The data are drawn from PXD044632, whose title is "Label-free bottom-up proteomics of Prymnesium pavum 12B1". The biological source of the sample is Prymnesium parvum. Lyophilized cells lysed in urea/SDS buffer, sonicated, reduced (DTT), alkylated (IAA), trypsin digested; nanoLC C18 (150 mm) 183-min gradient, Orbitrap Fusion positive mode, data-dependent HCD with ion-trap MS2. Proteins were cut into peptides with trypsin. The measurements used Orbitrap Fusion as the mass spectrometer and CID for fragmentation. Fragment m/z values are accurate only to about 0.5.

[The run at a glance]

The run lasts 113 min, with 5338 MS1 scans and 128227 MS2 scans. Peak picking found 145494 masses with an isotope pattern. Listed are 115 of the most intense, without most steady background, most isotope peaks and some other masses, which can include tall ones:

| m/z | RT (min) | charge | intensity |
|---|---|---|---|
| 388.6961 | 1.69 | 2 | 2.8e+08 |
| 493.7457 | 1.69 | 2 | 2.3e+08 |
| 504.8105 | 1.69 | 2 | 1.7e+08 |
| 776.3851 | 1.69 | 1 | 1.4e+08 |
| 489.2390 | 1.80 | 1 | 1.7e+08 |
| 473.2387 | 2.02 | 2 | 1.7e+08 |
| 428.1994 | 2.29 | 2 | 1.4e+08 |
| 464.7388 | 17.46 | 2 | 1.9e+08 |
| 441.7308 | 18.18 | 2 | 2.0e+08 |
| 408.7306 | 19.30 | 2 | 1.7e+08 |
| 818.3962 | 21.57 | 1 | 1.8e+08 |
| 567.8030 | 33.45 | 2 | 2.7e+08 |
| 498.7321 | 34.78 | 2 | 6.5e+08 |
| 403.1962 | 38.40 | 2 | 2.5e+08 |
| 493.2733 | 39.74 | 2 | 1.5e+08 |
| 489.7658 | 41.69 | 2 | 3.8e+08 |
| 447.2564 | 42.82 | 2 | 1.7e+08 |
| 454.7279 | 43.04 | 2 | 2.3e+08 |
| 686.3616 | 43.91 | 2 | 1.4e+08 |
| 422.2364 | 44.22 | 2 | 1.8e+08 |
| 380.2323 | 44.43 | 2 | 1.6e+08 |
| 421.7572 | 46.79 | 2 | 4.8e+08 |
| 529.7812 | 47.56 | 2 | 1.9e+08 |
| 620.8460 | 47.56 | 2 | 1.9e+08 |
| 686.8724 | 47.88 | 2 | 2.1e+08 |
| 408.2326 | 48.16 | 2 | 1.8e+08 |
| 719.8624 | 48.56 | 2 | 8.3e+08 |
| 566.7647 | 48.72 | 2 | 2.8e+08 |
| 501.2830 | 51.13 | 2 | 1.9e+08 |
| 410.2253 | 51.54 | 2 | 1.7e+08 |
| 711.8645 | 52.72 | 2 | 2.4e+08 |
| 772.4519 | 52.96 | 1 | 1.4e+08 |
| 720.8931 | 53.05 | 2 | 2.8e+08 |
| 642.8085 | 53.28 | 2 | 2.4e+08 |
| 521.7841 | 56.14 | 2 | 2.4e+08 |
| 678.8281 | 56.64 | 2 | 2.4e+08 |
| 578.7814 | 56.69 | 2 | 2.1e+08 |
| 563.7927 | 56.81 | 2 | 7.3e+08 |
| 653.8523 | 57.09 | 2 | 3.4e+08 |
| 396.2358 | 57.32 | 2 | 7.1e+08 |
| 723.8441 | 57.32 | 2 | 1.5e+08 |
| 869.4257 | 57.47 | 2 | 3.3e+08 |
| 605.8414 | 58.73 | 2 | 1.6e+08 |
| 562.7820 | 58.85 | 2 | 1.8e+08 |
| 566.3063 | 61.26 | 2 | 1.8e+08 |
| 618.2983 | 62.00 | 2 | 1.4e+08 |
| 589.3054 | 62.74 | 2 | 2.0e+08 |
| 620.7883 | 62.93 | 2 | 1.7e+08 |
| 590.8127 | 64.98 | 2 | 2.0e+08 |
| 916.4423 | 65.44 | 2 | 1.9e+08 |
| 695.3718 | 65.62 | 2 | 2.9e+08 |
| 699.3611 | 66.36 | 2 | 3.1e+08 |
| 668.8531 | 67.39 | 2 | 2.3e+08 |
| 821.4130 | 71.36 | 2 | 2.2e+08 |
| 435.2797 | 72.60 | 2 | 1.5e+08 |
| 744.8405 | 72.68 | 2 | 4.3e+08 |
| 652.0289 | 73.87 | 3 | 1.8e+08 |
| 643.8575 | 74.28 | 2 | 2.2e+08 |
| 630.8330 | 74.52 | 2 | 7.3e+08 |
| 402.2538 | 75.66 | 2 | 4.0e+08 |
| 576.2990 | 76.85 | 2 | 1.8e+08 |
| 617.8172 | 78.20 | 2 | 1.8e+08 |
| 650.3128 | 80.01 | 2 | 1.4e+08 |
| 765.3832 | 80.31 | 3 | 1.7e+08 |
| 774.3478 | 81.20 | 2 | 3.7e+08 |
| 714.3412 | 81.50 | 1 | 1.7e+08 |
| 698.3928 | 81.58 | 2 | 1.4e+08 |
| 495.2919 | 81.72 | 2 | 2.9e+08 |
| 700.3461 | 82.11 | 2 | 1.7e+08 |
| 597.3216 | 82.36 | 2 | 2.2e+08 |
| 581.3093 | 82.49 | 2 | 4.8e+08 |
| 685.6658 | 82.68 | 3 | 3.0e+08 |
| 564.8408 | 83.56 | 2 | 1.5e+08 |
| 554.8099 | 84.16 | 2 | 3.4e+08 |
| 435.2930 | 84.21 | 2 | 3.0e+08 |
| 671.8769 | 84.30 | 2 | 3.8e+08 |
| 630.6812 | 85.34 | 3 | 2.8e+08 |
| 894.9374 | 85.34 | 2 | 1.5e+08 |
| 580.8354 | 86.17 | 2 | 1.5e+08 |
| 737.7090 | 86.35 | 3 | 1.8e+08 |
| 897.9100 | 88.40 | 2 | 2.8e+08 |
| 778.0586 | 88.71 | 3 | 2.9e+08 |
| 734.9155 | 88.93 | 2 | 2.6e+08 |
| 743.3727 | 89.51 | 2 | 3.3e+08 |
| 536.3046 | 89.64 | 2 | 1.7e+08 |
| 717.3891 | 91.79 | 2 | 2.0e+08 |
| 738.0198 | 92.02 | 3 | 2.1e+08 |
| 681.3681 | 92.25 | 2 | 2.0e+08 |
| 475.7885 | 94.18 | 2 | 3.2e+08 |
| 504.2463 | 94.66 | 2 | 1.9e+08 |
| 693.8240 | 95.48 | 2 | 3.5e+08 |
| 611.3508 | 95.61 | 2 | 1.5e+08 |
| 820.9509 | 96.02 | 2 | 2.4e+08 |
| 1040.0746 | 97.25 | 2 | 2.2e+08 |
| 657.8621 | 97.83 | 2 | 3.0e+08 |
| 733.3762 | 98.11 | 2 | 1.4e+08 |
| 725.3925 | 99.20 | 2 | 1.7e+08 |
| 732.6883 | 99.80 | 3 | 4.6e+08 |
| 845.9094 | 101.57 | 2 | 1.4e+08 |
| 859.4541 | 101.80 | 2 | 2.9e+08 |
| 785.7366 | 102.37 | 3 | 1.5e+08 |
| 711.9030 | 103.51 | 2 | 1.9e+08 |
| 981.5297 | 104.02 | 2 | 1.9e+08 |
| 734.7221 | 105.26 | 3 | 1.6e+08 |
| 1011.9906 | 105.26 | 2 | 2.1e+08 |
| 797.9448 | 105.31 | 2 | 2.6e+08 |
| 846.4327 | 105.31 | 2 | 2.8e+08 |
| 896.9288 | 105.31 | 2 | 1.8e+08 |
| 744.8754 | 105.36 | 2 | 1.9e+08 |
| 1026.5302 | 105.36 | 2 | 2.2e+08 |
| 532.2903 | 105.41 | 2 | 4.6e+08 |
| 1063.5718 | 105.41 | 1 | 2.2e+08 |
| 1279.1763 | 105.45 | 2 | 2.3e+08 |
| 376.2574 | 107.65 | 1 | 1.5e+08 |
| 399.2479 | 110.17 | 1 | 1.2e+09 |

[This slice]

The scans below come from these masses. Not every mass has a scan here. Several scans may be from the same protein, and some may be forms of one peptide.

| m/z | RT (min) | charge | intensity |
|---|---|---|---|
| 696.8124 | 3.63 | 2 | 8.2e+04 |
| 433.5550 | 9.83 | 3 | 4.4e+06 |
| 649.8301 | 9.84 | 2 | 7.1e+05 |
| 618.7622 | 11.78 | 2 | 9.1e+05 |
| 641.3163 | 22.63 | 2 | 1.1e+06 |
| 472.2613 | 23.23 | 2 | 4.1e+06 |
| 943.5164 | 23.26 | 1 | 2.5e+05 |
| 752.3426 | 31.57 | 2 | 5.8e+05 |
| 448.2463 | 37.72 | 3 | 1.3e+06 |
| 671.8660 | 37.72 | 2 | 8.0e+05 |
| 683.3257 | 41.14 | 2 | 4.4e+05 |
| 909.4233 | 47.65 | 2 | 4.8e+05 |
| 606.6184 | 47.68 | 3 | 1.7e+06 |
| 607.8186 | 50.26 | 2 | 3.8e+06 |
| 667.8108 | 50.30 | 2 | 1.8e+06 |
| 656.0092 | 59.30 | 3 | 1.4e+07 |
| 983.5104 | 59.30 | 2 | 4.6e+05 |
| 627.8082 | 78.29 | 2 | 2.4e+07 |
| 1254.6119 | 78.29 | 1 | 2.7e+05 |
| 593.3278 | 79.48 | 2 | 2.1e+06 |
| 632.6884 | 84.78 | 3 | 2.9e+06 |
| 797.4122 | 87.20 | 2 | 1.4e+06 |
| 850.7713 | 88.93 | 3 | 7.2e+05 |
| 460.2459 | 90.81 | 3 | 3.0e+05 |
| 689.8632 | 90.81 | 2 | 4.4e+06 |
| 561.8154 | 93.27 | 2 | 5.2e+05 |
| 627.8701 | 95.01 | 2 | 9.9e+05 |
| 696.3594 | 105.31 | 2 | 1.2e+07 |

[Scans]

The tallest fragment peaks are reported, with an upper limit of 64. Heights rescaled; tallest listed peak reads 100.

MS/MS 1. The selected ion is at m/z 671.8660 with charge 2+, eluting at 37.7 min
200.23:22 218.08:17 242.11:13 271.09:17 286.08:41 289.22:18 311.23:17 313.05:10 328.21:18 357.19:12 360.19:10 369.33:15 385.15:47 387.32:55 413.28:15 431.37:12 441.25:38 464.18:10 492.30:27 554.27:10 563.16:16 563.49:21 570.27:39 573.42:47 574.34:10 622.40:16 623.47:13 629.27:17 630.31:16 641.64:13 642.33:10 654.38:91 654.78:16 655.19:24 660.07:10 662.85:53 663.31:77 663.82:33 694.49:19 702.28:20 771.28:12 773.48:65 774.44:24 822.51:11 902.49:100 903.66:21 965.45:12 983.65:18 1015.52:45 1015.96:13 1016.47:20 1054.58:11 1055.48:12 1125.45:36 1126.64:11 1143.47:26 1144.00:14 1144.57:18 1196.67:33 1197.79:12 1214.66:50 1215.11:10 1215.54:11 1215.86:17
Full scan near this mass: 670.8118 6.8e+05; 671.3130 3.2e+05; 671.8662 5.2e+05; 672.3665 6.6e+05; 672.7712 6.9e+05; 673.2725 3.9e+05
Ranked matches:
- KAQLEAEAAAAAAK, 0.99
Source protein: Ribosome biogenesis protein NOP53 (AB1Y20_013265, A0AB34IL11)
Peak annotations:
y2	218.08
y3	289.22
y4	360.19
y5	431.37
y7	573.42
y8	702.28
y9	773.48
y9++	387.32
y10	902.49
y11	1015.52
y12	1143.47
y13	1214.66
b2	200.23
b3	328.21
b4	441.25
b5	570.27
b10	983.65
b11	1054.58
b12	1125.45
b13	1196.67
y3-H2O	271.09
b3-NH3	311.23
b10-H2O	965.45
a4 or y5-H2O	413.28
b12++ or y12-H2O++	563.49
precursor-H2O++	662.85
y7 13C	574.34
y9 13C	774.44
y10 13C	903.66
b12 13C	1126.64
b13 13C	1197.79

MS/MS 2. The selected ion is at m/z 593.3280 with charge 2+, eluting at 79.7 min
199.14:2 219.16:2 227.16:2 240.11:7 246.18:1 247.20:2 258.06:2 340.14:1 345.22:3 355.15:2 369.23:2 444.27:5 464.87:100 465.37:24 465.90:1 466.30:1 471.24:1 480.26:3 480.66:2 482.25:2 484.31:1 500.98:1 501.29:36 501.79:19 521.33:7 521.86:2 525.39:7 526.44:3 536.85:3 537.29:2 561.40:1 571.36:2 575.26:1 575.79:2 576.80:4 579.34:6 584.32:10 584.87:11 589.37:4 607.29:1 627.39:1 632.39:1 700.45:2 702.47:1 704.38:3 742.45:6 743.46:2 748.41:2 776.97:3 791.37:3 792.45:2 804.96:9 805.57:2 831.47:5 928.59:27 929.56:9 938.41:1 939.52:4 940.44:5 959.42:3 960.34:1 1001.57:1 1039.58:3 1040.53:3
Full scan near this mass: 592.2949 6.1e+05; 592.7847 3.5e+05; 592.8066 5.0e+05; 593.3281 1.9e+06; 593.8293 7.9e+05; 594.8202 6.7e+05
Ranked matches:
- GSLPEIPM(+15.99)VVK, 0.99
Source protein: Large ribosomal subunit protein uL15/eL18 domain-containing protein (AB1Y20_011636, A0AB34IIM4)
Peak annotations:
y3	345.22
y5	589.37
y7	831.47
y8	928.59
y8++	464.87
y9++	521.33
b9	940.44
b10	1039.58
b3-H2O	240.11
b6-H2O	579.34
precursor-H2O++	584.32
y8 13C	929.56
b10 13C	1040.53

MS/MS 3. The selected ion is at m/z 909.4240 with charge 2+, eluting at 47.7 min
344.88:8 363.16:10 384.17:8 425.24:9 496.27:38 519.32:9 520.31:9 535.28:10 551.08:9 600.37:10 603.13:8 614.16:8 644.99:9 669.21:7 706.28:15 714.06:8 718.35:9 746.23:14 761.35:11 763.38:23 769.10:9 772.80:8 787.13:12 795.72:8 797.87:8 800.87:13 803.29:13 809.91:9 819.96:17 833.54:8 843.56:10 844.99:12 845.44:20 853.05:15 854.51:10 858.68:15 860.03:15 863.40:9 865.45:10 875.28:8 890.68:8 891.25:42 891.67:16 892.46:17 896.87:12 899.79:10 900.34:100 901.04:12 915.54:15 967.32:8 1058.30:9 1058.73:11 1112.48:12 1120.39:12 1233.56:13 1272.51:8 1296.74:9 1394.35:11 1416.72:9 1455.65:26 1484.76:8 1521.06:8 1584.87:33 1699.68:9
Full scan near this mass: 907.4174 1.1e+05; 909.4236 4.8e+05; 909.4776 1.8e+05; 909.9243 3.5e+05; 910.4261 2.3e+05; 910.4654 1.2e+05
Ranked matches:
- EVLNELREENGGDESK, 0.99
Source protein: Nucleolar protein 56 (AB1Y20_023703, A0AB34JFG4)
Peak annotations:
y3	363.16
y5	535.28
y7	706.28
y10	1120.39
y11	1233.56
y14++	795.72
y15++	844.99
b7	854.51
b9	1112.48
b13	1455.65
b14	1584.87
precursor-H2O++	900.34

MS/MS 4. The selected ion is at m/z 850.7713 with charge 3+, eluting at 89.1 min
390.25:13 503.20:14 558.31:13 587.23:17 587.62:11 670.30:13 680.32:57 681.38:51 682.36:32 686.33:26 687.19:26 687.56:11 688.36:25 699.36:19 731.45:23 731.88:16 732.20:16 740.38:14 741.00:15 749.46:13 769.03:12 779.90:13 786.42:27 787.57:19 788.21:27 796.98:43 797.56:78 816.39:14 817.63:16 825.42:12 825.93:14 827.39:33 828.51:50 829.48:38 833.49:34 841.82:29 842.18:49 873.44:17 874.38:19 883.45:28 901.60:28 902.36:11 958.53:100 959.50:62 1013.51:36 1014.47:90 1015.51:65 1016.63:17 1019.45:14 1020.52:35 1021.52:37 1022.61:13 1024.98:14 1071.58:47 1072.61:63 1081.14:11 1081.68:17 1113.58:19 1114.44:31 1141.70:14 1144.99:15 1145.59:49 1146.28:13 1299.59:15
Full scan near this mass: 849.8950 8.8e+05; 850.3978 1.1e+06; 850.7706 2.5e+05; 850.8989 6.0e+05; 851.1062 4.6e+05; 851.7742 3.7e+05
Ranked matches:
- SGGVHVAGNVISGSGSILGDSPVLQDK, 0.90
Source protein: SPRY domain-containing protein (AB1Y20_007612, A0AB34IVQ7)
Peak annotations:
y3	390.25
y4	503.20
y6	699.36
y7	786.42
y8	901.60
y9	958.53
y10	1071.58
b17++	740.38
b18++	796.98
b19++	825.42
b23++	1024.98
b24++	1081.14
b25++	1145.59
b17-H2O++	731.45
y9 13C	959.50

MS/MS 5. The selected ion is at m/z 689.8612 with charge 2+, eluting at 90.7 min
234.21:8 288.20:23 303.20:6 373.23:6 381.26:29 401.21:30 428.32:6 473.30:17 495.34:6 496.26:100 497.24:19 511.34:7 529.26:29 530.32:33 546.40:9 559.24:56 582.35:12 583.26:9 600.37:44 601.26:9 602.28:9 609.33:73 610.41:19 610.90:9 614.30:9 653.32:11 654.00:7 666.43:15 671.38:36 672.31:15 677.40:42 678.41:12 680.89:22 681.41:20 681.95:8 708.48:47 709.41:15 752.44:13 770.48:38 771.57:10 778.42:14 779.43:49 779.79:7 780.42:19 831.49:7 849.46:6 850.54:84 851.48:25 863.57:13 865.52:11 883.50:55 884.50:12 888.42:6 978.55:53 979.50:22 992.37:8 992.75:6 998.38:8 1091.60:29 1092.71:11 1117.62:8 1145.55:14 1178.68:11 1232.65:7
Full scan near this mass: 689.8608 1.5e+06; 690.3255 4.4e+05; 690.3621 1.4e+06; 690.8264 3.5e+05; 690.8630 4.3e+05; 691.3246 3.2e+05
Ranked matches:
- SAELQAAVLDFSK, 0.99
Source protein: Nucleolar protein 56 (AB1Y20_023703, A0AB34JFG4)
Peak annotations:
y2	234.21
y3	381.26
y4	496.26
y5	609.33
y6	708.48
y7	779.43
y8	850.54
y9	978.55
y10	1091.60
y10++	546.40
y11++	610.90
b3	288.20
b4	401.21
b5	529.26
b6	600.37
b7	671.38
b8	770.48
b9	883.50
b11	1145.55
b12	1232.65
b5-H2O	511.34
b6-H2O	582.35
b7-H2O	653.32
b8-H2O	752.44
b9-H2O	865.52
a4	373.23
a11	1117.62
precursor-H2O++	680.89
y4 13C	497.24
b6 13C	601.26
y5 13C	610.41
b7 13C	672.31
y6 13C	709.41
b8 13C	771.57
y8 13C	851.48
b9 13C	884.50
y9 13C	979.50
y10 13C	1092.71

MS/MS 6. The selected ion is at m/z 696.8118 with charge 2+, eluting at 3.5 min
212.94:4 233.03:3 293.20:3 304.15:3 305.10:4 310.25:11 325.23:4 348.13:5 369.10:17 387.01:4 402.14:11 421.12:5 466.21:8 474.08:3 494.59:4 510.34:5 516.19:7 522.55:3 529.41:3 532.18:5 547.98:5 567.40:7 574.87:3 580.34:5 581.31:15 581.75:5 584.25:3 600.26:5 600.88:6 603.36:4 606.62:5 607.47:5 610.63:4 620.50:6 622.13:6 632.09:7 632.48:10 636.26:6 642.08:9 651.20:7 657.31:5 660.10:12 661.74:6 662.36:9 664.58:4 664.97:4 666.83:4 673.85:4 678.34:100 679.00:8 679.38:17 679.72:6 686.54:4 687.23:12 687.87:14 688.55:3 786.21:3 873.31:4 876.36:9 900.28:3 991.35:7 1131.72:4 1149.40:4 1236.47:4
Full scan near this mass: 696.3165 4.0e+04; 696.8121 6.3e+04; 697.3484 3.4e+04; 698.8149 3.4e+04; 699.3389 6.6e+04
Ranked matches:
- RTSEADTDDSAPK, 0.99
Source protein: Nucleolar protein 56 (AB1Y20_023703, A0AB34JFG4)
Peak annotations:
y4	402.14
y6	632.48
y12	1236.47
b4	474.08
b6	660.10
b8	876.36
b9	991.35
b11	1149.40
b6-H2O	642.08
precursor-H2O++	687.87

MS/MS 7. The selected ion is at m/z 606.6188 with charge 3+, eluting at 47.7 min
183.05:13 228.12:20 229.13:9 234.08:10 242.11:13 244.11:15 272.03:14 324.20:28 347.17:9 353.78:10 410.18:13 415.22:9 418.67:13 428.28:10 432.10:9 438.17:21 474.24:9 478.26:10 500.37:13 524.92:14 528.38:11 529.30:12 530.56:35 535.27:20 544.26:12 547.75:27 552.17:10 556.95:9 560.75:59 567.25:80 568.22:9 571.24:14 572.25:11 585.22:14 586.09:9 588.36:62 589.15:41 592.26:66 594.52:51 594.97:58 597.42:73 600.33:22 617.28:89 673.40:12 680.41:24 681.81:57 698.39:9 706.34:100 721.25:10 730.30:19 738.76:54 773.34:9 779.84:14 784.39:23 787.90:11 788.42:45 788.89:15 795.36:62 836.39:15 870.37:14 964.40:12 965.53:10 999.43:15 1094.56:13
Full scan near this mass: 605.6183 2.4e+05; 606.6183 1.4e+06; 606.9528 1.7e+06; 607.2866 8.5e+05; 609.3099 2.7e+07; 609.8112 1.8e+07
Same neutral mass as scan 3, at another charge and at about the same time. Shared peaks include that scan's y5, y7 and y14++.
Ranked matches:
- EVLNELREENGGDESK, 0.99
Source protein: Nucleolar protein 56 (AB1Y20_023703, A0AB34JFG4)
Peak annotations:
y2	234.08
y4	478.26
y5	535.27
y6	592.26
y7	706.34
y7++	353.78
y9	964.40
y10++	560.75
y11++	617.28
y12++	681.81
y13++	738.76
y14++	795.36
y14+++	530.56
b5	585.22
b6	698.39
b9++	556.95
b3-H2O	324.20
b4-H2O	438.17
b5-H2O	567.25
b6-H2O	680.41
b5-H2O 13C	568.22

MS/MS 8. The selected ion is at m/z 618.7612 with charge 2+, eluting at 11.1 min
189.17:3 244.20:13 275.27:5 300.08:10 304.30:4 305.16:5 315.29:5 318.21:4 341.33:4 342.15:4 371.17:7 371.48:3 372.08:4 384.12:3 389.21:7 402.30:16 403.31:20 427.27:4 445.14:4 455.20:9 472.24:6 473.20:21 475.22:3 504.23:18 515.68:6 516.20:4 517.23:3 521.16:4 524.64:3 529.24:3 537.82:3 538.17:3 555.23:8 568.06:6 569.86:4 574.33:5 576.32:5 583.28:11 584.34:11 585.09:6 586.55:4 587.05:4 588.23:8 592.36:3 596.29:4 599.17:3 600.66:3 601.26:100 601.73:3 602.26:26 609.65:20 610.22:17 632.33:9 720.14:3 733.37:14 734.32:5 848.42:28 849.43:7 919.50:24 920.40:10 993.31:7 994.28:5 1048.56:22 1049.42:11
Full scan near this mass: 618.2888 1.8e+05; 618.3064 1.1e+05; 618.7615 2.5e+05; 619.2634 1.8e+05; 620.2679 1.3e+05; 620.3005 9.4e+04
Compared with scan 6, the neutral mass is about 156.10 Da lighter. Recurring here: scan 6's y4 and y6. Moved by the same mass: that scan's b4 to 318.21 (b3 here), b6 to 504.23 (b5 here), b11 to 993.31 (b10 here).
Ranked matches:
- TSEADTDDSAPK, 0.99
Source protein: Nucleolar protein 56 (AB1Y20_023703, A0AB34JFG4)
Peak annotations:
y2	244.20
y3	315.29
y4	402.30
y6	632.33
y7	733.37
y8	848.42
y9	919.50
y10	1048.56
b2	189.17
b3	318.21
b4	389.21
b5	504.23
b10	993.31
b3-H2O	300.08
b4-H2O	371.17
precursor-H2O++	609.65
y7 13C	734.32
y8 13C	849.43
y9 13C	920.40
b10 13C	994.28
y10 13C	1049.42

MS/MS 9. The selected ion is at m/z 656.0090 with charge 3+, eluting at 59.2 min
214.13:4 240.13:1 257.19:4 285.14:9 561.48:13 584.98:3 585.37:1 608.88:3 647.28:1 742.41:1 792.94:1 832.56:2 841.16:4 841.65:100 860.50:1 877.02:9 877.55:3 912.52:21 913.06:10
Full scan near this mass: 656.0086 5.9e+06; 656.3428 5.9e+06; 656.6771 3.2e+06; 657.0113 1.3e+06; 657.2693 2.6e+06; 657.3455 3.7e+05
Ranked matches:
- AAAAPTGAVADEEKPGLLER, 0.90
Source protein: Ribosome biogenesis protein NOP53 (AB1Y20_013265, A0AB34IL11)
Peak annotations:
y16++	841.65
y16+++	561.48
y17++	877.02
y18++	912.52
y18+++	608.88
b3	214.13
b4	285.14
a4	257.19

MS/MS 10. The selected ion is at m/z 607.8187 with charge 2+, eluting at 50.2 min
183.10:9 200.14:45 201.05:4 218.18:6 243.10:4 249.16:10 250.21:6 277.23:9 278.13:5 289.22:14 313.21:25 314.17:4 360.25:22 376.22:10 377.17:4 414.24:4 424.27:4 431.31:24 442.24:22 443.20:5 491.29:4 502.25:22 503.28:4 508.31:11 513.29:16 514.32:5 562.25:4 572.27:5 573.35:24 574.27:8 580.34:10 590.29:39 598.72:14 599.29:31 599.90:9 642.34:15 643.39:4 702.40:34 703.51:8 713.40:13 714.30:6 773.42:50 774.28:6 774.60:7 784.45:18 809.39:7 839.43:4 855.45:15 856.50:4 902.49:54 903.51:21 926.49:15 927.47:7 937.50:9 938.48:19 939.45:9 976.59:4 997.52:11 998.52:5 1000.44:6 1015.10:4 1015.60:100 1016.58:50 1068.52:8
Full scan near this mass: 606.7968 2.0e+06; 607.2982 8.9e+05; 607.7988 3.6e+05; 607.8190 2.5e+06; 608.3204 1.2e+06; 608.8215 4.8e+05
Against scan 1, the neutral mass is about 128.09 Da lighter. Shared peaks include that scan's y3, y4, y5, y7, y8, y9, y10 and y11. Moved by the same mass: scan 1's b3 to 200.14 (b2 here), b4 to 313.21 (b3 here), b5 to 442.24 (b4 here), b10 to 855.45 (b9 here), b11 to 926.49 (b10 here).
Ranked matches:
- AQLEAEAAAAAAK, 0.99
Source protein: Ribosome biogenesis protein NOP53 (AB1Y20_013265, A0AB34IL11)
Peak annotations:
y2	218.18
y3	289.22
y4	360.25
y5	431.31
y6	502.25
y7	573.35
y8	702.40
y9	773.42
y10	902.49
y11	1015.60
y11++	508.31
y12++	572.27
b2	200.14
b3	313.21
b4	442.24
b5	513.29
b6	642.34
b7	713.40
b8	784.45
b9	855.45
b10	926.49
b11	997.52
b12	1068.52
b2-NH3	183.10
b4-H2O	424.27
precursor-H2O++	598.72
b4 13C	443.20
y6 13C	503.28
b5 13C	514.32
y7 13C	574.27
b6 13C	643.39
y8 13C	703.51
b7 13C	714.30
y9 13C	774.28
b9 13C	856.50
y10 13C	903.51
b10 13C	927.47
y11 13C	1016.58

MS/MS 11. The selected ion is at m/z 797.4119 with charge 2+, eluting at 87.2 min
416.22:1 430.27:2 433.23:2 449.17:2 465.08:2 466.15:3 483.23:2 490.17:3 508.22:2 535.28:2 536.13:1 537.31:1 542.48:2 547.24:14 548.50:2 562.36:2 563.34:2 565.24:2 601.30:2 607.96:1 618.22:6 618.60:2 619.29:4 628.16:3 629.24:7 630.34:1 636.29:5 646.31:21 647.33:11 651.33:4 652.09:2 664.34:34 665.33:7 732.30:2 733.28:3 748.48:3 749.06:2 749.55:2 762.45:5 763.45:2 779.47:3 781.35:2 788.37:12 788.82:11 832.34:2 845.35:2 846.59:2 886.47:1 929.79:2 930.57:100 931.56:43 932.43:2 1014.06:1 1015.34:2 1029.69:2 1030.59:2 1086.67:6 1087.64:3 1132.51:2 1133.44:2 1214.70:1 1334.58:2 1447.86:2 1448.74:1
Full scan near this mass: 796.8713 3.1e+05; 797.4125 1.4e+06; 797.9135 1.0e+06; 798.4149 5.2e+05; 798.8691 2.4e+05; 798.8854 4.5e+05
Ranked matches:
- EYSQGVPAGFQGIIK, 0.99
Source protein: SPRY domain-containing protein (AB1Y20_007612, A0AB34IVQ7)
Peak annotations:
y4	430.27
y7	762.45
y9	930.57
y11	1086.67
y13++	651.33
b5	565.24
b6	664.34
b13	1334.58
b4-H2O	490.17
b5-H2O	547.24
b6-H2O	646.31
a6	636.29
precursor-H2O++	788.37
b6 13C	665.33
y7 13C	763.45
y9 13C	931.56
y11 13C	1087.64

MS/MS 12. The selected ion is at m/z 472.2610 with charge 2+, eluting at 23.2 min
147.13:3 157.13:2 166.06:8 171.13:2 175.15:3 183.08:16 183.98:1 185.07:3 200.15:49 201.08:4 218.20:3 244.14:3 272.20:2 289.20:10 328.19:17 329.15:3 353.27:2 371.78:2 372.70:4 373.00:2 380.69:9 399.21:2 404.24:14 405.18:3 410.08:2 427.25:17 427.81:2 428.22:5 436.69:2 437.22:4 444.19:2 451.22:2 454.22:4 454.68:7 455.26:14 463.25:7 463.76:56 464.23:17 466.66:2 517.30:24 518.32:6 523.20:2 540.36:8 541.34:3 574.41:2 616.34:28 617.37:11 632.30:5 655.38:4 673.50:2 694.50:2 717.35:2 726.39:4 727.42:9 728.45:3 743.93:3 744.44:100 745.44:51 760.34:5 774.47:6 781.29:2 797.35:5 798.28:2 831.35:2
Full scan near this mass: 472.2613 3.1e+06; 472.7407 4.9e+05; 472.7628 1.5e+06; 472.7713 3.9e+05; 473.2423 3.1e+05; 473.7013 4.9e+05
Ranked matches:
- AQQVLDAAK, 0.99
Source protein: Nucleolar protein 56 (AB1Y20_023703, A0AB34JFG4)
Peak annotations:
y1	147.13
y2	218.20
y3	289.20
y4	404.24
y5	517.30
y6	616.34
y7	744.44
y7++	372.70
b2	200.15
b3	328.19
b4	427.25
b5	540.36
b6	655.38
b8	797.35
y3-NH3	272.20
y7-NH3	727.42
b2-NH3	183.08
precursor-H2O++	463.25
precursor-NH3++	464.23
y4 13C	405.18
y5 13C	518.32
b5 13C	541.34
y6 13C	617.37
y7-NH3 13C	728.45
y7 13C	745.44
b8 13C	798.28

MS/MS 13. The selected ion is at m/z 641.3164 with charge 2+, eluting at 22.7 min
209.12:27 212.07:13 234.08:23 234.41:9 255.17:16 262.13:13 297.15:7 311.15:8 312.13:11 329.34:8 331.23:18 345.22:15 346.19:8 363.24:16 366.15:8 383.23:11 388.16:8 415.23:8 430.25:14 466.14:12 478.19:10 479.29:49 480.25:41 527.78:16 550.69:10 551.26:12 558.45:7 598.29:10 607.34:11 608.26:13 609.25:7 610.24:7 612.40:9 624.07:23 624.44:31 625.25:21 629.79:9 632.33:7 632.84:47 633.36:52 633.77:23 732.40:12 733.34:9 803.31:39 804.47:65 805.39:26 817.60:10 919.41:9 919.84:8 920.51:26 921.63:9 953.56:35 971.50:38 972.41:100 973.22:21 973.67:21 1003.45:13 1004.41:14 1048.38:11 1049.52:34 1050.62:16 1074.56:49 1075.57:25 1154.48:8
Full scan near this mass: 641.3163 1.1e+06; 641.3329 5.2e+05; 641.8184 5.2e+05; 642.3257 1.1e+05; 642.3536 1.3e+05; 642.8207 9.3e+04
Ranked matches:
- (-17.03)-QAKPAPVEDESK, 0.99
Source protein: Ribosome biogenesis protein NOP53 (AB1Y20_013265, A0AB34IL11)
Peak annotations:
y2	234.08
y3	363.24
y4	478.19
y5	607.34
y7	803.31
y9	971.50
b3	311.15
b5	479.29
b8	804.47
b9	919.41
b10	1048.38
y3-H2O	345.22
b6-H2O	558.45
precursor-H2O++	632.33
b8 13C	805.39

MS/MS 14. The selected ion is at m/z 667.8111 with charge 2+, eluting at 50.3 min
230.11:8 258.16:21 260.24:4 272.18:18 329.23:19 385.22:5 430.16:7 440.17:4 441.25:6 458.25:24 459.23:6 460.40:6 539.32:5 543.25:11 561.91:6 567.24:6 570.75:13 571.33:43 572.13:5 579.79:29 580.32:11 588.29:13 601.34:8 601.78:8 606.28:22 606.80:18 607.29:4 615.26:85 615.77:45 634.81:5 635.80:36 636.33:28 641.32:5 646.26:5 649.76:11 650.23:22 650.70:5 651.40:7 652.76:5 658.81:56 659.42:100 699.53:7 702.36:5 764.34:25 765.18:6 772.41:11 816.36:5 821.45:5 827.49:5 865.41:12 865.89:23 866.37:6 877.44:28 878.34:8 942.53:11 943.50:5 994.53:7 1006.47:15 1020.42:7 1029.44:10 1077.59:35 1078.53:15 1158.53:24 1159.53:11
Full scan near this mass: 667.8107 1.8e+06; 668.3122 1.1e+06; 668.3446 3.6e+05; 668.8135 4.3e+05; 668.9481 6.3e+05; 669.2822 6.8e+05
Ranked matches:
- WAAELKQDSEAS, 0.99
Source protein: Ribosome biogenesis protein NOP53 (AB1Y20_013265, A0AB34IL11)
Peak annotations:
y6	636.33
y7	764.34
y8	877.44
y9	1006.47
y10	1077.59
y10++	539.32
b2	258.16
b3	329.23
b4	458.25
b5	571.33
b6	699.53
b7	827.49
b8	942.53
b9	1029.44
b10	1158.53
b10++	579.79
b11++	615.26
b4-H2O	440.17
b4-NH3	441.25
a2	230.11
a5	543.25
precursor-H2O++	658.81
b4 13C	459.23
b5 13C	572.13
y7 13C	765.18
y8 13C	878.34
b8 13C	943.50
y10 13C	1078.53
b10 13C	1159.53

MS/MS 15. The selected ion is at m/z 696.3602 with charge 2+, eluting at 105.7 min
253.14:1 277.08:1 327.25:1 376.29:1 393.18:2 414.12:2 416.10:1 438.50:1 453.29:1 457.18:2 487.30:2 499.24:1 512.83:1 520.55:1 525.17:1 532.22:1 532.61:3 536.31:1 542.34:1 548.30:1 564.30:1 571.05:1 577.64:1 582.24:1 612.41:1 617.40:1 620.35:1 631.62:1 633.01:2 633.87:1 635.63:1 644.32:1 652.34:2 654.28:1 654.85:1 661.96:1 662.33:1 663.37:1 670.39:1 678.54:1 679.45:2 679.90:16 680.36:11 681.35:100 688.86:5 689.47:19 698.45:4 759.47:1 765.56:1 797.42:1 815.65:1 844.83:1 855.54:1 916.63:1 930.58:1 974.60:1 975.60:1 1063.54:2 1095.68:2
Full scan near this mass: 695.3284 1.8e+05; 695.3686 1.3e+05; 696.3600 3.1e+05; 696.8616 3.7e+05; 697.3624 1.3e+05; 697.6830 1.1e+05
Ranked matches: unidentified

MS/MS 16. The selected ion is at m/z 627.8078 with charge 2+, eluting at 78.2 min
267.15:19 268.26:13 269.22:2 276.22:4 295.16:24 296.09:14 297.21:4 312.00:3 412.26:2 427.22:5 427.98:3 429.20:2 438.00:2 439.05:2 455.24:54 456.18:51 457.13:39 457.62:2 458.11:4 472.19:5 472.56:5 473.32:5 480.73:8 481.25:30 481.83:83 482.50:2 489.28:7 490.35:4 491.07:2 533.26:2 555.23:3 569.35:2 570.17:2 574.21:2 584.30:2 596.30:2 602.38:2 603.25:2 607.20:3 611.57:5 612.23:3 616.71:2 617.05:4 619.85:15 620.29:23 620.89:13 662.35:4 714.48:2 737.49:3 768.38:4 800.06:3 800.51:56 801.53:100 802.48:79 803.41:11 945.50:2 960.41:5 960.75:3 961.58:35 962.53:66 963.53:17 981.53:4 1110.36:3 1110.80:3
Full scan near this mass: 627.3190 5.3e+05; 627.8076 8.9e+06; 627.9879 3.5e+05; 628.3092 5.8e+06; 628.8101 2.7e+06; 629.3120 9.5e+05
Ranked matches:
- FFC(+57.02)PTINVEK, 0.98
Source protein: Large ribosomal subunit protein uL15/eL18 domain-containing protein (AB1Y20_011636, A0AB34IIM4)
Peak annotations:
y2	276.22
y4	489.28
y5	602.38
y7	800.51
y8	960.41
y8++	480.73
b2	295.16
b3	455.24
y5-H2O	584.30
a2	267.15
a3	427.22

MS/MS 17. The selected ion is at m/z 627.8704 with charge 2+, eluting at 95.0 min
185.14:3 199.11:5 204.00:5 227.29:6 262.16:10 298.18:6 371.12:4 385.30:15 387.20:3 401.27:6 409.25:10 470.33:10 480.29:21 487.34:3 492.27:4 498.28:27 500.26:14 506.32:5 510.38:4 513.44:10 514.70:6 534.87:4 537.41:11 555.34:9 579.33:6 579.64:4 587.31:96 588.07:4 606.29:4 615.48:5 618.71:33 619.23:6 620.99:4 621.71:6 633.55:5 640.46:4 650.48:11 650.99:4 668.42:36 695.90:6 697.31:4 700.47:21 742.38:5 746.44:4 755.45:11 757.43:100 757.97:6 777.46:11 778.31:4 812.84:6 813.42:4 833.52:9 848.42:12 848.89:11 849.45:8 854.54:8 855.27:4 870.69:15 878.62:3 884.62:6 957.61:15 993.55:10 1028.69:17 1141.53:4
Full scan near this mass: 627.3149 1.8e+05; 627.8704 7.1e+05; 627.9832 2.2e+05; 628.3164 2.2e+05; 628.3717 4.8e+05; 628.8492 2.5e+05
Ranked matches:
- LLASLGLPLDSR, 0.99
Source protein: FAD/NAD(P)-binding domain-containing protein (AB1Y20_014422, A0AB34IG89)
Peak annotations:
y2	262.16
y5	587.31
y6	700.47
y7	757.43
y8	870.69
y9	957.61
y10	1028.69
y11	1141.53
b2	227.29
b3	298.18
b4	385.30
b5	498.28
b6	555.34
b7	668.42
b9	878.62
b10	993.55
b5-H2O	480.29
b6-H2O	537.41
b7-H2O	650.48
a2	199.11
a5	470.33
a7	640.46
precursor-H2O++	618.71

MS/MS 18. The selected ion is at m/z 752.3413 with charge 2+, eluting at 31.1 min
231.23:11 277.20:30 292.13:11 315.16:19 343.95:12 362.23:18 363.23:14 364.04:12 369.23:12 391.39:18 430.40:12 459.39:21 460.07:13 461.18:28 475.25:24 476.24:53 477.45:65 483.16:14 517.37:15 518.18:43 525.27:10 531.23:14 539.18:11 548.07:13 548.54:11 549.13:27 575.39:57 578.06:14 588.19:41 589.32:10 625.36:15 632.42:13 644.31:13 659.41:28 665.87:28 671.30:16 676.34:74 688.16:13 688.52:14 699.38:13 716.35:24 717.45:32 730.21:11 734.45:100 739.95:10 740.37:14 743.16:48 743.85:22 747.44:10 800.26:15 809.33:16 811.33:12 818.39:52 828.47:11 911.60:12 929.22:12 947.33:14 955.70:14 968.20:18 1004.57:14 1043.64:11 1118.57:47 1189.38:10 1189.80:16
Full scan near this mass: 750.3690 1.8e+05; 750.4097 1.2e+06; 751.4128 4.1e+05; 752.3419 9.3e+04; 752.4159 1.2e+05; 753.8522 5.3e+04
Ranked matches:
- VSQANGEAATGPMDR, 0.99
Source protein: Phosphodiesterase (AB1Y20_011050, A0AB34ILI3)
Peak annotations:
y4	518.18
y5	575.39
y6	676.34
y7	747.44
y8	818.39
y9	947.33
y10	1004.57
y11	1118.57
b3	315.16
b9	828.47
b4-NH3	369.23
b5-NH3	483.16
b6-H2O	539.18
b8-NH3	740.37
b9-NH3	811.33
precursor-H2O++	743.16

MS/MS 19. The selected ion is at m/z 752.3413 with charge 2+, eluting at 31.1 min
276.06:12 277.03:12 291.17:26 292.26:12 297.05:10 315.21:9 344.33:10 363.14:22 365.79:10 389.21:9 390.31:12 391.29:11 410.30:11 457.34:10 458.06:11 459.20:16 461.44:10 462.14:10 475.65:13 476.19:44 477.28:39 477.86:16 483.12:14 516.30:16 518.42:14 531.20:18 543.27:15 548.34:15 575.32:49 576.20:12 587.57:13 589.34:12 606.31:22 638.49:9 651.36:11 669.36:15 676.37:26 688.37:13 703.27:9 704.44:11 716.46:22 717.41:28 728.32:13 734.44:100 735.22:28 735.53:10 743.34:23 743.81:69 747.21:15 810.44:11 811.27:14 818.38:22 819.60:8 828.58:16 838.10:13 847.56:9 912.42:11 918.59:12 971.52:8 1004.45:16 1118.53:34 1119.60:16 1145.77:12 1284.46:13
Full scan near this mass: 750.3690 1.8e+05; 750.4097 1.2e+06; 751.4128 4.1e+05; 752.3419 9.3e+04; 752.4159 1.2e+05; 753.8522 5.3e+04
Same precursor as scan 18 and at about the same time. Recurring here: that scan's b3, y4, y5, y6, y8, y10 and y11.
Ranked matches:
- VSQANGEAATGPMDR, 0.99
Source protein: Phosphodiesterase (AB1Y20_011050, A0AB34ILI3)
Peak annotations:
y4	518.42
y5	575.32
y6	676.37
y8	818.38
y10	1004.45
y11	1118.53
b3	315.21
b7-NH3	669.36
b9-H2O	810.44
b10-NH3	912.42
precursor-H2O++	743.81
y5 13C	576.20
y11 13C	1119.60

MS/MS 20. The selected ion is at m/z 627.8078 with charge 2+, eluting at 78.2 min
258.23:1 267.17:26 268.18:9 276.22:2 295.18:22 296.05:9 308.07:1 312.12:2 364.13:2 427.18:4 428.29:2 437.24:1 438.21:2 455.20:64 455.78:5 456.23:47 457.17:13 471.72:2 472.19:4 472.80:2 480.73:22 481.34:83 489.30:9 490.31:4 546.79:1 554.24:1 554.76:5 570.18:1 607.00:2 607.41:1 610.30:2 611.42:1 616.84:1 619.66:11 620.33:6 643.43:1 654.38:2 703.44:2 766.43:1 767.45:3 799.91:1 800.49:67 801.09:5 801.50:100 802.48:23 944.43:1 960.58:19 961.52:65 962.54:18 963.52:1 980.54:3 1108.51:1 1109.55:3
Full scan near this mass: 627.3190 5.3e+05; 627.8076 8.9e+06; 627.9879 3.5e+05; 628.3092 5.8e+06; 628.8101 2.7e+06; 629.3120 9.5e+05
The same precursor as scan 16 and at about the same time. Shared peaks include that scan's b2, b3, y2, y4, y7, y8 and y8++.
Ranked matches:
- FFC(+57.02)PTINVEK, 0.99
Source protein: Large ribosomal subunit protein uL15/eL18 domain-containing protein (AB1Y20_011636, A0AB34IIM4)
Peak annotations:
y2	276.22
y4	489.30
y7	800.49
y8	960.58
y8++	480.73
b2	295.18
b3	455.20
b6	766.43
b9	1108.51
y8-H2O++	471.72
b8-H2O	961.52
a2	267.17
a3	427.18
precursor-NH3++	619.66
y4 13C	490.31
b8-H2O 13C	962.54

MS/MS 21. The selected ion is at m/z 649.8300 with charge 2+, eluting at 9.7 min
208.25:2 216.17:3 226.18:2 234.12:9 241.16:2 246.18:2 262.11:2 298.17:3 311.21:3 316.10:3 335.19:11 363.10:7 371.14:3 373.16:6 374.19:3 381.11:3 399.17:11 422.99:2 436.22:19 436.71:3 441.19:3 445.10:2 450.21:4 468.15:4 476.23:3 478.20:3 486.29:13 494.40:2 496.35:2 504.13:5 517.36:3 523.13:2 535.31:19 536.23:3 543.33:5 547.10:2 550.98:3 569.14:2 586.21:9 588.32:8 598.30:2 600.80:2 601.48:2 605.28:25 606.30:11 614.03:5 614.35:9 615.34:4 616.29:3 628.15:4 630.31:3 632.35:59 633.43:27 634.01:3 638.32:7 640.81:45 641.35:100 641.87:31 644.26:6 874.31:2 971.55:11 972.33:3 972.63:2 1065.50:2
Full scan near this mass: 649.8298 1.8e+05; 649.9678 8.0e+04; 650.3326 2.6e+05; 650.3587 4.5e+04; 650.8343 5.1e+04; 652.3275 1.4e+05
Relative to scan 13, the neutral mass is about 17.03 Da heavier. The peaks in common include scan 13's y2, y3 and y9. Moved by the same mass: scan 13's b5 to 496.35, b10 to 1065.50.
Ranked matches:
- QAKPAPVEDESK, 0.99
Source protein: Ribosome biogenesis protein NOP53 (AB1Y20_013265, A0AB34IL11)
Peak annotations:
y2	234.12
y3	363.10
y8	874.31
y9	971.55
y9++	486.29
y11++	586.21
b5	496.35
b10	1065.50
y2-H2O	216.17
b3-NH3	311.21
precursor-H2O++	640.81

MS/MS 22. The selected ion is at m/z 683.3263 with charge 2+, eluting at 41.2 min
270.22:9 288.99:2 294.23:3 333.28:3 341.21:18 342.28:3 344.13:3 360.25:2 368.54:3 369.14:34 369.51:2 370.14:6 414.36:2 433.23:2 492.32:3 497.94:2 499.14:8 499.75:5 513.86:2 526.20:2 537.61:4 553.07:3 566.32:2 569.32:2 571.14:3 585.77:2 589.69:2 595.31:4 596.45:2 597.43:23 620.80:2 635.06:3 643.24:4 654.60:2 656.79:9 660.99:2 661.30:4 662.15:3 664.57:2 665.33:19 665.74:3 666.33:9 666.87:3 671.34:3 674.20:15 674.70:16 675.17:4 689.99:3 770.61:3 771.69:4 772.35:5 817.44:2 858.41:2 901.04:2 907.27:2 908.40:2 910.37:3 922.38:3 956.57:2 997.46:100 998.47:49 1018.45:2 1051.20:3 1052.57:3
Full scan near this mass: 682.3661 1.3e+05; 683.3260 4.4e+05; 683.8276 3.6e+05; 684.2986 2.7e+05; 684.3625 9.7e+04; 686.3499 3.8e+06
Ranked matches:
- GDPVPEPTEEPAK, 0.98
Source protein: Nucleolar protein 56 (AB1Y20_023703, A0AB34JFG4)
Peak annotations:
y9	997.46
y9++	499.14
y11++	597.43
b3	270.22
b4	369.14
b6	595.31
b9	922.38
a4	341.21
y9 13C	998.47

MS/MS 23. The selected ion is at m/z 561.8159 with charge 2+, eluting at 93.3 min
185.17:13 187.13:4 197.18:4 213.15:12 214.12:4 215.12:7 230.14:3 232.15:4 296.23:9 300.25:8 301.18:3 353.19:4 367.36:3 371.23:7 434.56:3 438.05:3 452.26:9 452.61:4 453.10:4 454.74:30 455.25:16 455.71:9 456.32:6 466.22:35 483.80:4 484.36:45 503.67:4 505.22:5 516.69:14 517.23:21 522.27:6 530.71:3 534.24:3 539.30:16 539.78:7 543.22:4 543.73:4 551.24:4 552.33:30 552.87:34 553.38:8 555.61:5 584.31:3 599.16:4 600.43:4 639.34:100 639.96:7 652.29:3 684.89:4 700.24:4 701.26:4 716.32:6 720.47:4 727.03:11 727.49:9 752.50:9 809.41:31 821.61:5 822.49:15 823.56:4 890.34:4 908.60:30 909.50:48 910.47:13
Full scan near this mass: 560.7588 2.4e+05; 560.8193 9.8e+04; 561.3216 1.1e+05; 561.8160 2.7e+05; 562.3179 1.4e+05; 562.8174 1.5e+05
Ranked matches:
- LTVGLPFYGR, 0.99
Source protein: GH18 domain-containing protein (AB1Y20_004572, A0AB34IWW0)
Peak annotations:
y2	232.15
y5	639.34
y6	752.50
y7	809.41
y8	908.60
y8++	454.74
b4	371.23
b5	484.36
b2-H2O	197.18
b3-H2O	296.23
b4-H2O	353.19
b5-H2O	466.22
a2	187.13
precursor-H2O++	552.87

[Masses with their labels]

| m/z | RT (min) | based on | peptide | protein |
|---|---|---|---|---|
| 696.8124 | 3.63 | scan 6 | RTSEADTDDSAPK | Nucleolar protein 56 (A0AB34JFG4) |
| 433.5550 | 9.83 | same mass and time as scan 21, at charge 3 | QAKPAPVEDESK | Ribosome biogenesis protein NOP53 (A0AB34IL11) |
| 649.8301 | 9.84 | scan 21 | QAKPAPVEDESK | Ribosome biogenesis protein NOP53 (A0AB34IL11) |
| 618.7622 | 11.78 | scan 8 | TSEADTDDSAPK | Nucleolar protein 56 (A0AB34JFG4) |
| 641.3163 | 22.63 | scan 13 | (-17.03)-QAKPAPVEDESK | Ribosome biogenesis protein NOP53 (A0AB34IL11) |
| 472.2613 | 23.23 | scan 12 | AQQVLDAAK | Nucleolar protein 56 (A0AB34JFG4) |
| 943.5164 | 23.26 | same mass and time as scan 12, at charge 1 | AQQVLDAAK | Nucleolar protein 56 (A0AB34JFG4) |
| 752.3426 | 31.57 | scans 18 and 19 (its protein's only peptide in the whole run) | VSQANGEAATGPMDR | Phosphodiesterase (A0AB34ILI3) (rests on one peptide) |
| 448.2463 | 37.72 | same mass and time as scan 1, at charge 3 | KAQLEAEAAAAAAK | Ribosome biogenesis protein NOP53 (A0AB34IL11) |
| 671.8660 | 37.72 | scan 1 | KAQLEAEAAAAAAK | Ribosome biogenesis protein NOP53 (A0AB34IL11) |
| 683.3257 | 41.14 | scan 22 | GDPVPEPTEEPAK | Nucleolar protein 56 (A0AB34JFG4) |
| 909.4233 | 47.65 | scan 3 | EVLNELREENGGDESK | Nucleolar protein 56 (A0AB34JFG4) |
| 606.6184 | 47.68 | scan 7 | EVLNELREENGGDESK | Nucleolar protein 56 (A0AB34JFG4) |
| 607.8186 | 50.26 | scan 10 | AQLEAEAAAAAAK | Ribosome biogenesis protein NOP53 (A0AB34IL11) |
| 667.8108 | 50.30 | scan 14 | WAAELKQDSEAS | Ribosome biogenesis protein NOP53 (A0AB34IL11) |
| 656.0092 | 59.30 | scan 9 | AAAAPTGAVADEEKPGLLER | Ribosome biogenesis protein NOP53 (A0AB34IL11) |
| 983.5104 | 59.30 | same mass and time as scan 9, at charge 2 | AAAAPTGAVADEEKPGLLER | Ribosome biogenesis protein NOP53 (A0AB34IL11) |
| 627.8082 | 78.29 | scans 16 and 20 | FFC(+57.02)PTINVEK | Large ribosomal subunit protein uL15/eL18 domain-containing protein (A0AB34IIM4) |
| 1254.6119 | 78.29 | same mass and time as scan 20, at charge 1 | FFC(+57.02)PTINVEK | Large ribosomal subunit protein uL15/eL18 domain-containing protein (A0AB34IIM4) |
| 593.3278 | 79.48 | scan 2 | GSLPEIPM(+15.99)VVK | Large ribosomal subunit protein uL15/eL18 domain-containing protein (A0AB34IIM4) |
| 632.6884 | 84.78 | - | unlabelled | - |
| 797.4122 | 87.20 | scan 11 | EYSQGVPAGFQGIIK | SPRY domain-containing protein (A0AB34IVQ7) |
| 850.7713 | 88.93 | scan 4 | SGGVHVAGNVISGSGSILGDSPVLQDK | SPRY domain-containing protein (A0AB34IVQ7) |
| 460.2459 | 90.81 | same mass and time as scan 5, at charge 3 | SAELQAAVLDFSK | Nucleolar protein 56 (A0AB34JFG4) |
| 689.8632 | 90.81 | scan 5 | SAELQAAVLDFSK | Nucleolar protein 56 (A0AB34JFG4) |
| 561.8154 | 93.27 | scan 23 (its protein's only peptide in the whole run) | LTVGLPFYGR | GH18 domain-containing protein (A0AB34IWW0) (rests on one peptide) |
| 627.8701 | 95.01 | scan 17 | LLASLGLPLDSR | FAD/NAD(P)-binding domain-containing protein (A0AB34IG89) |
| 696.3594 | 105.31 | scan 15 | unlabelled | - |

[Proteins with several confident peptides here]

- Scans 1, 9, 10, 13, 14 and 21: 5 peptides of Ribosome biogenesis protein NOP53 (AB1Y20_013265, A0AB34IL11). These scans cover residues 122-141, 224-235, 238-251 and 294-305 of its 305 residues.
- Scans 2, 16 and 20: 2 peptides of Large ribosomal subunit protein uL15/eL18 domain-containing protein (AB1Y20_011636, A0AB34IIM4). These scans cover residues 71-80 and 115-125 of its 148 residues.
- Scans 3, 5, 6, 7, 8, 12 and 22: 6 peptides of Nucleolar protein 56 (AB1Y20_023703, A0AB34JFG4). These scans cover residues 31-43, 247-255, 429-444, 467-479 and 506-518 of its 524 residues.
- Scans 4 and 11: 2 peptides of SPRY domain-containing protein (AB1Y20_007612, A0AB34IVQ7). These scans cover residues 28-54 and 160-174 of its 180 residues.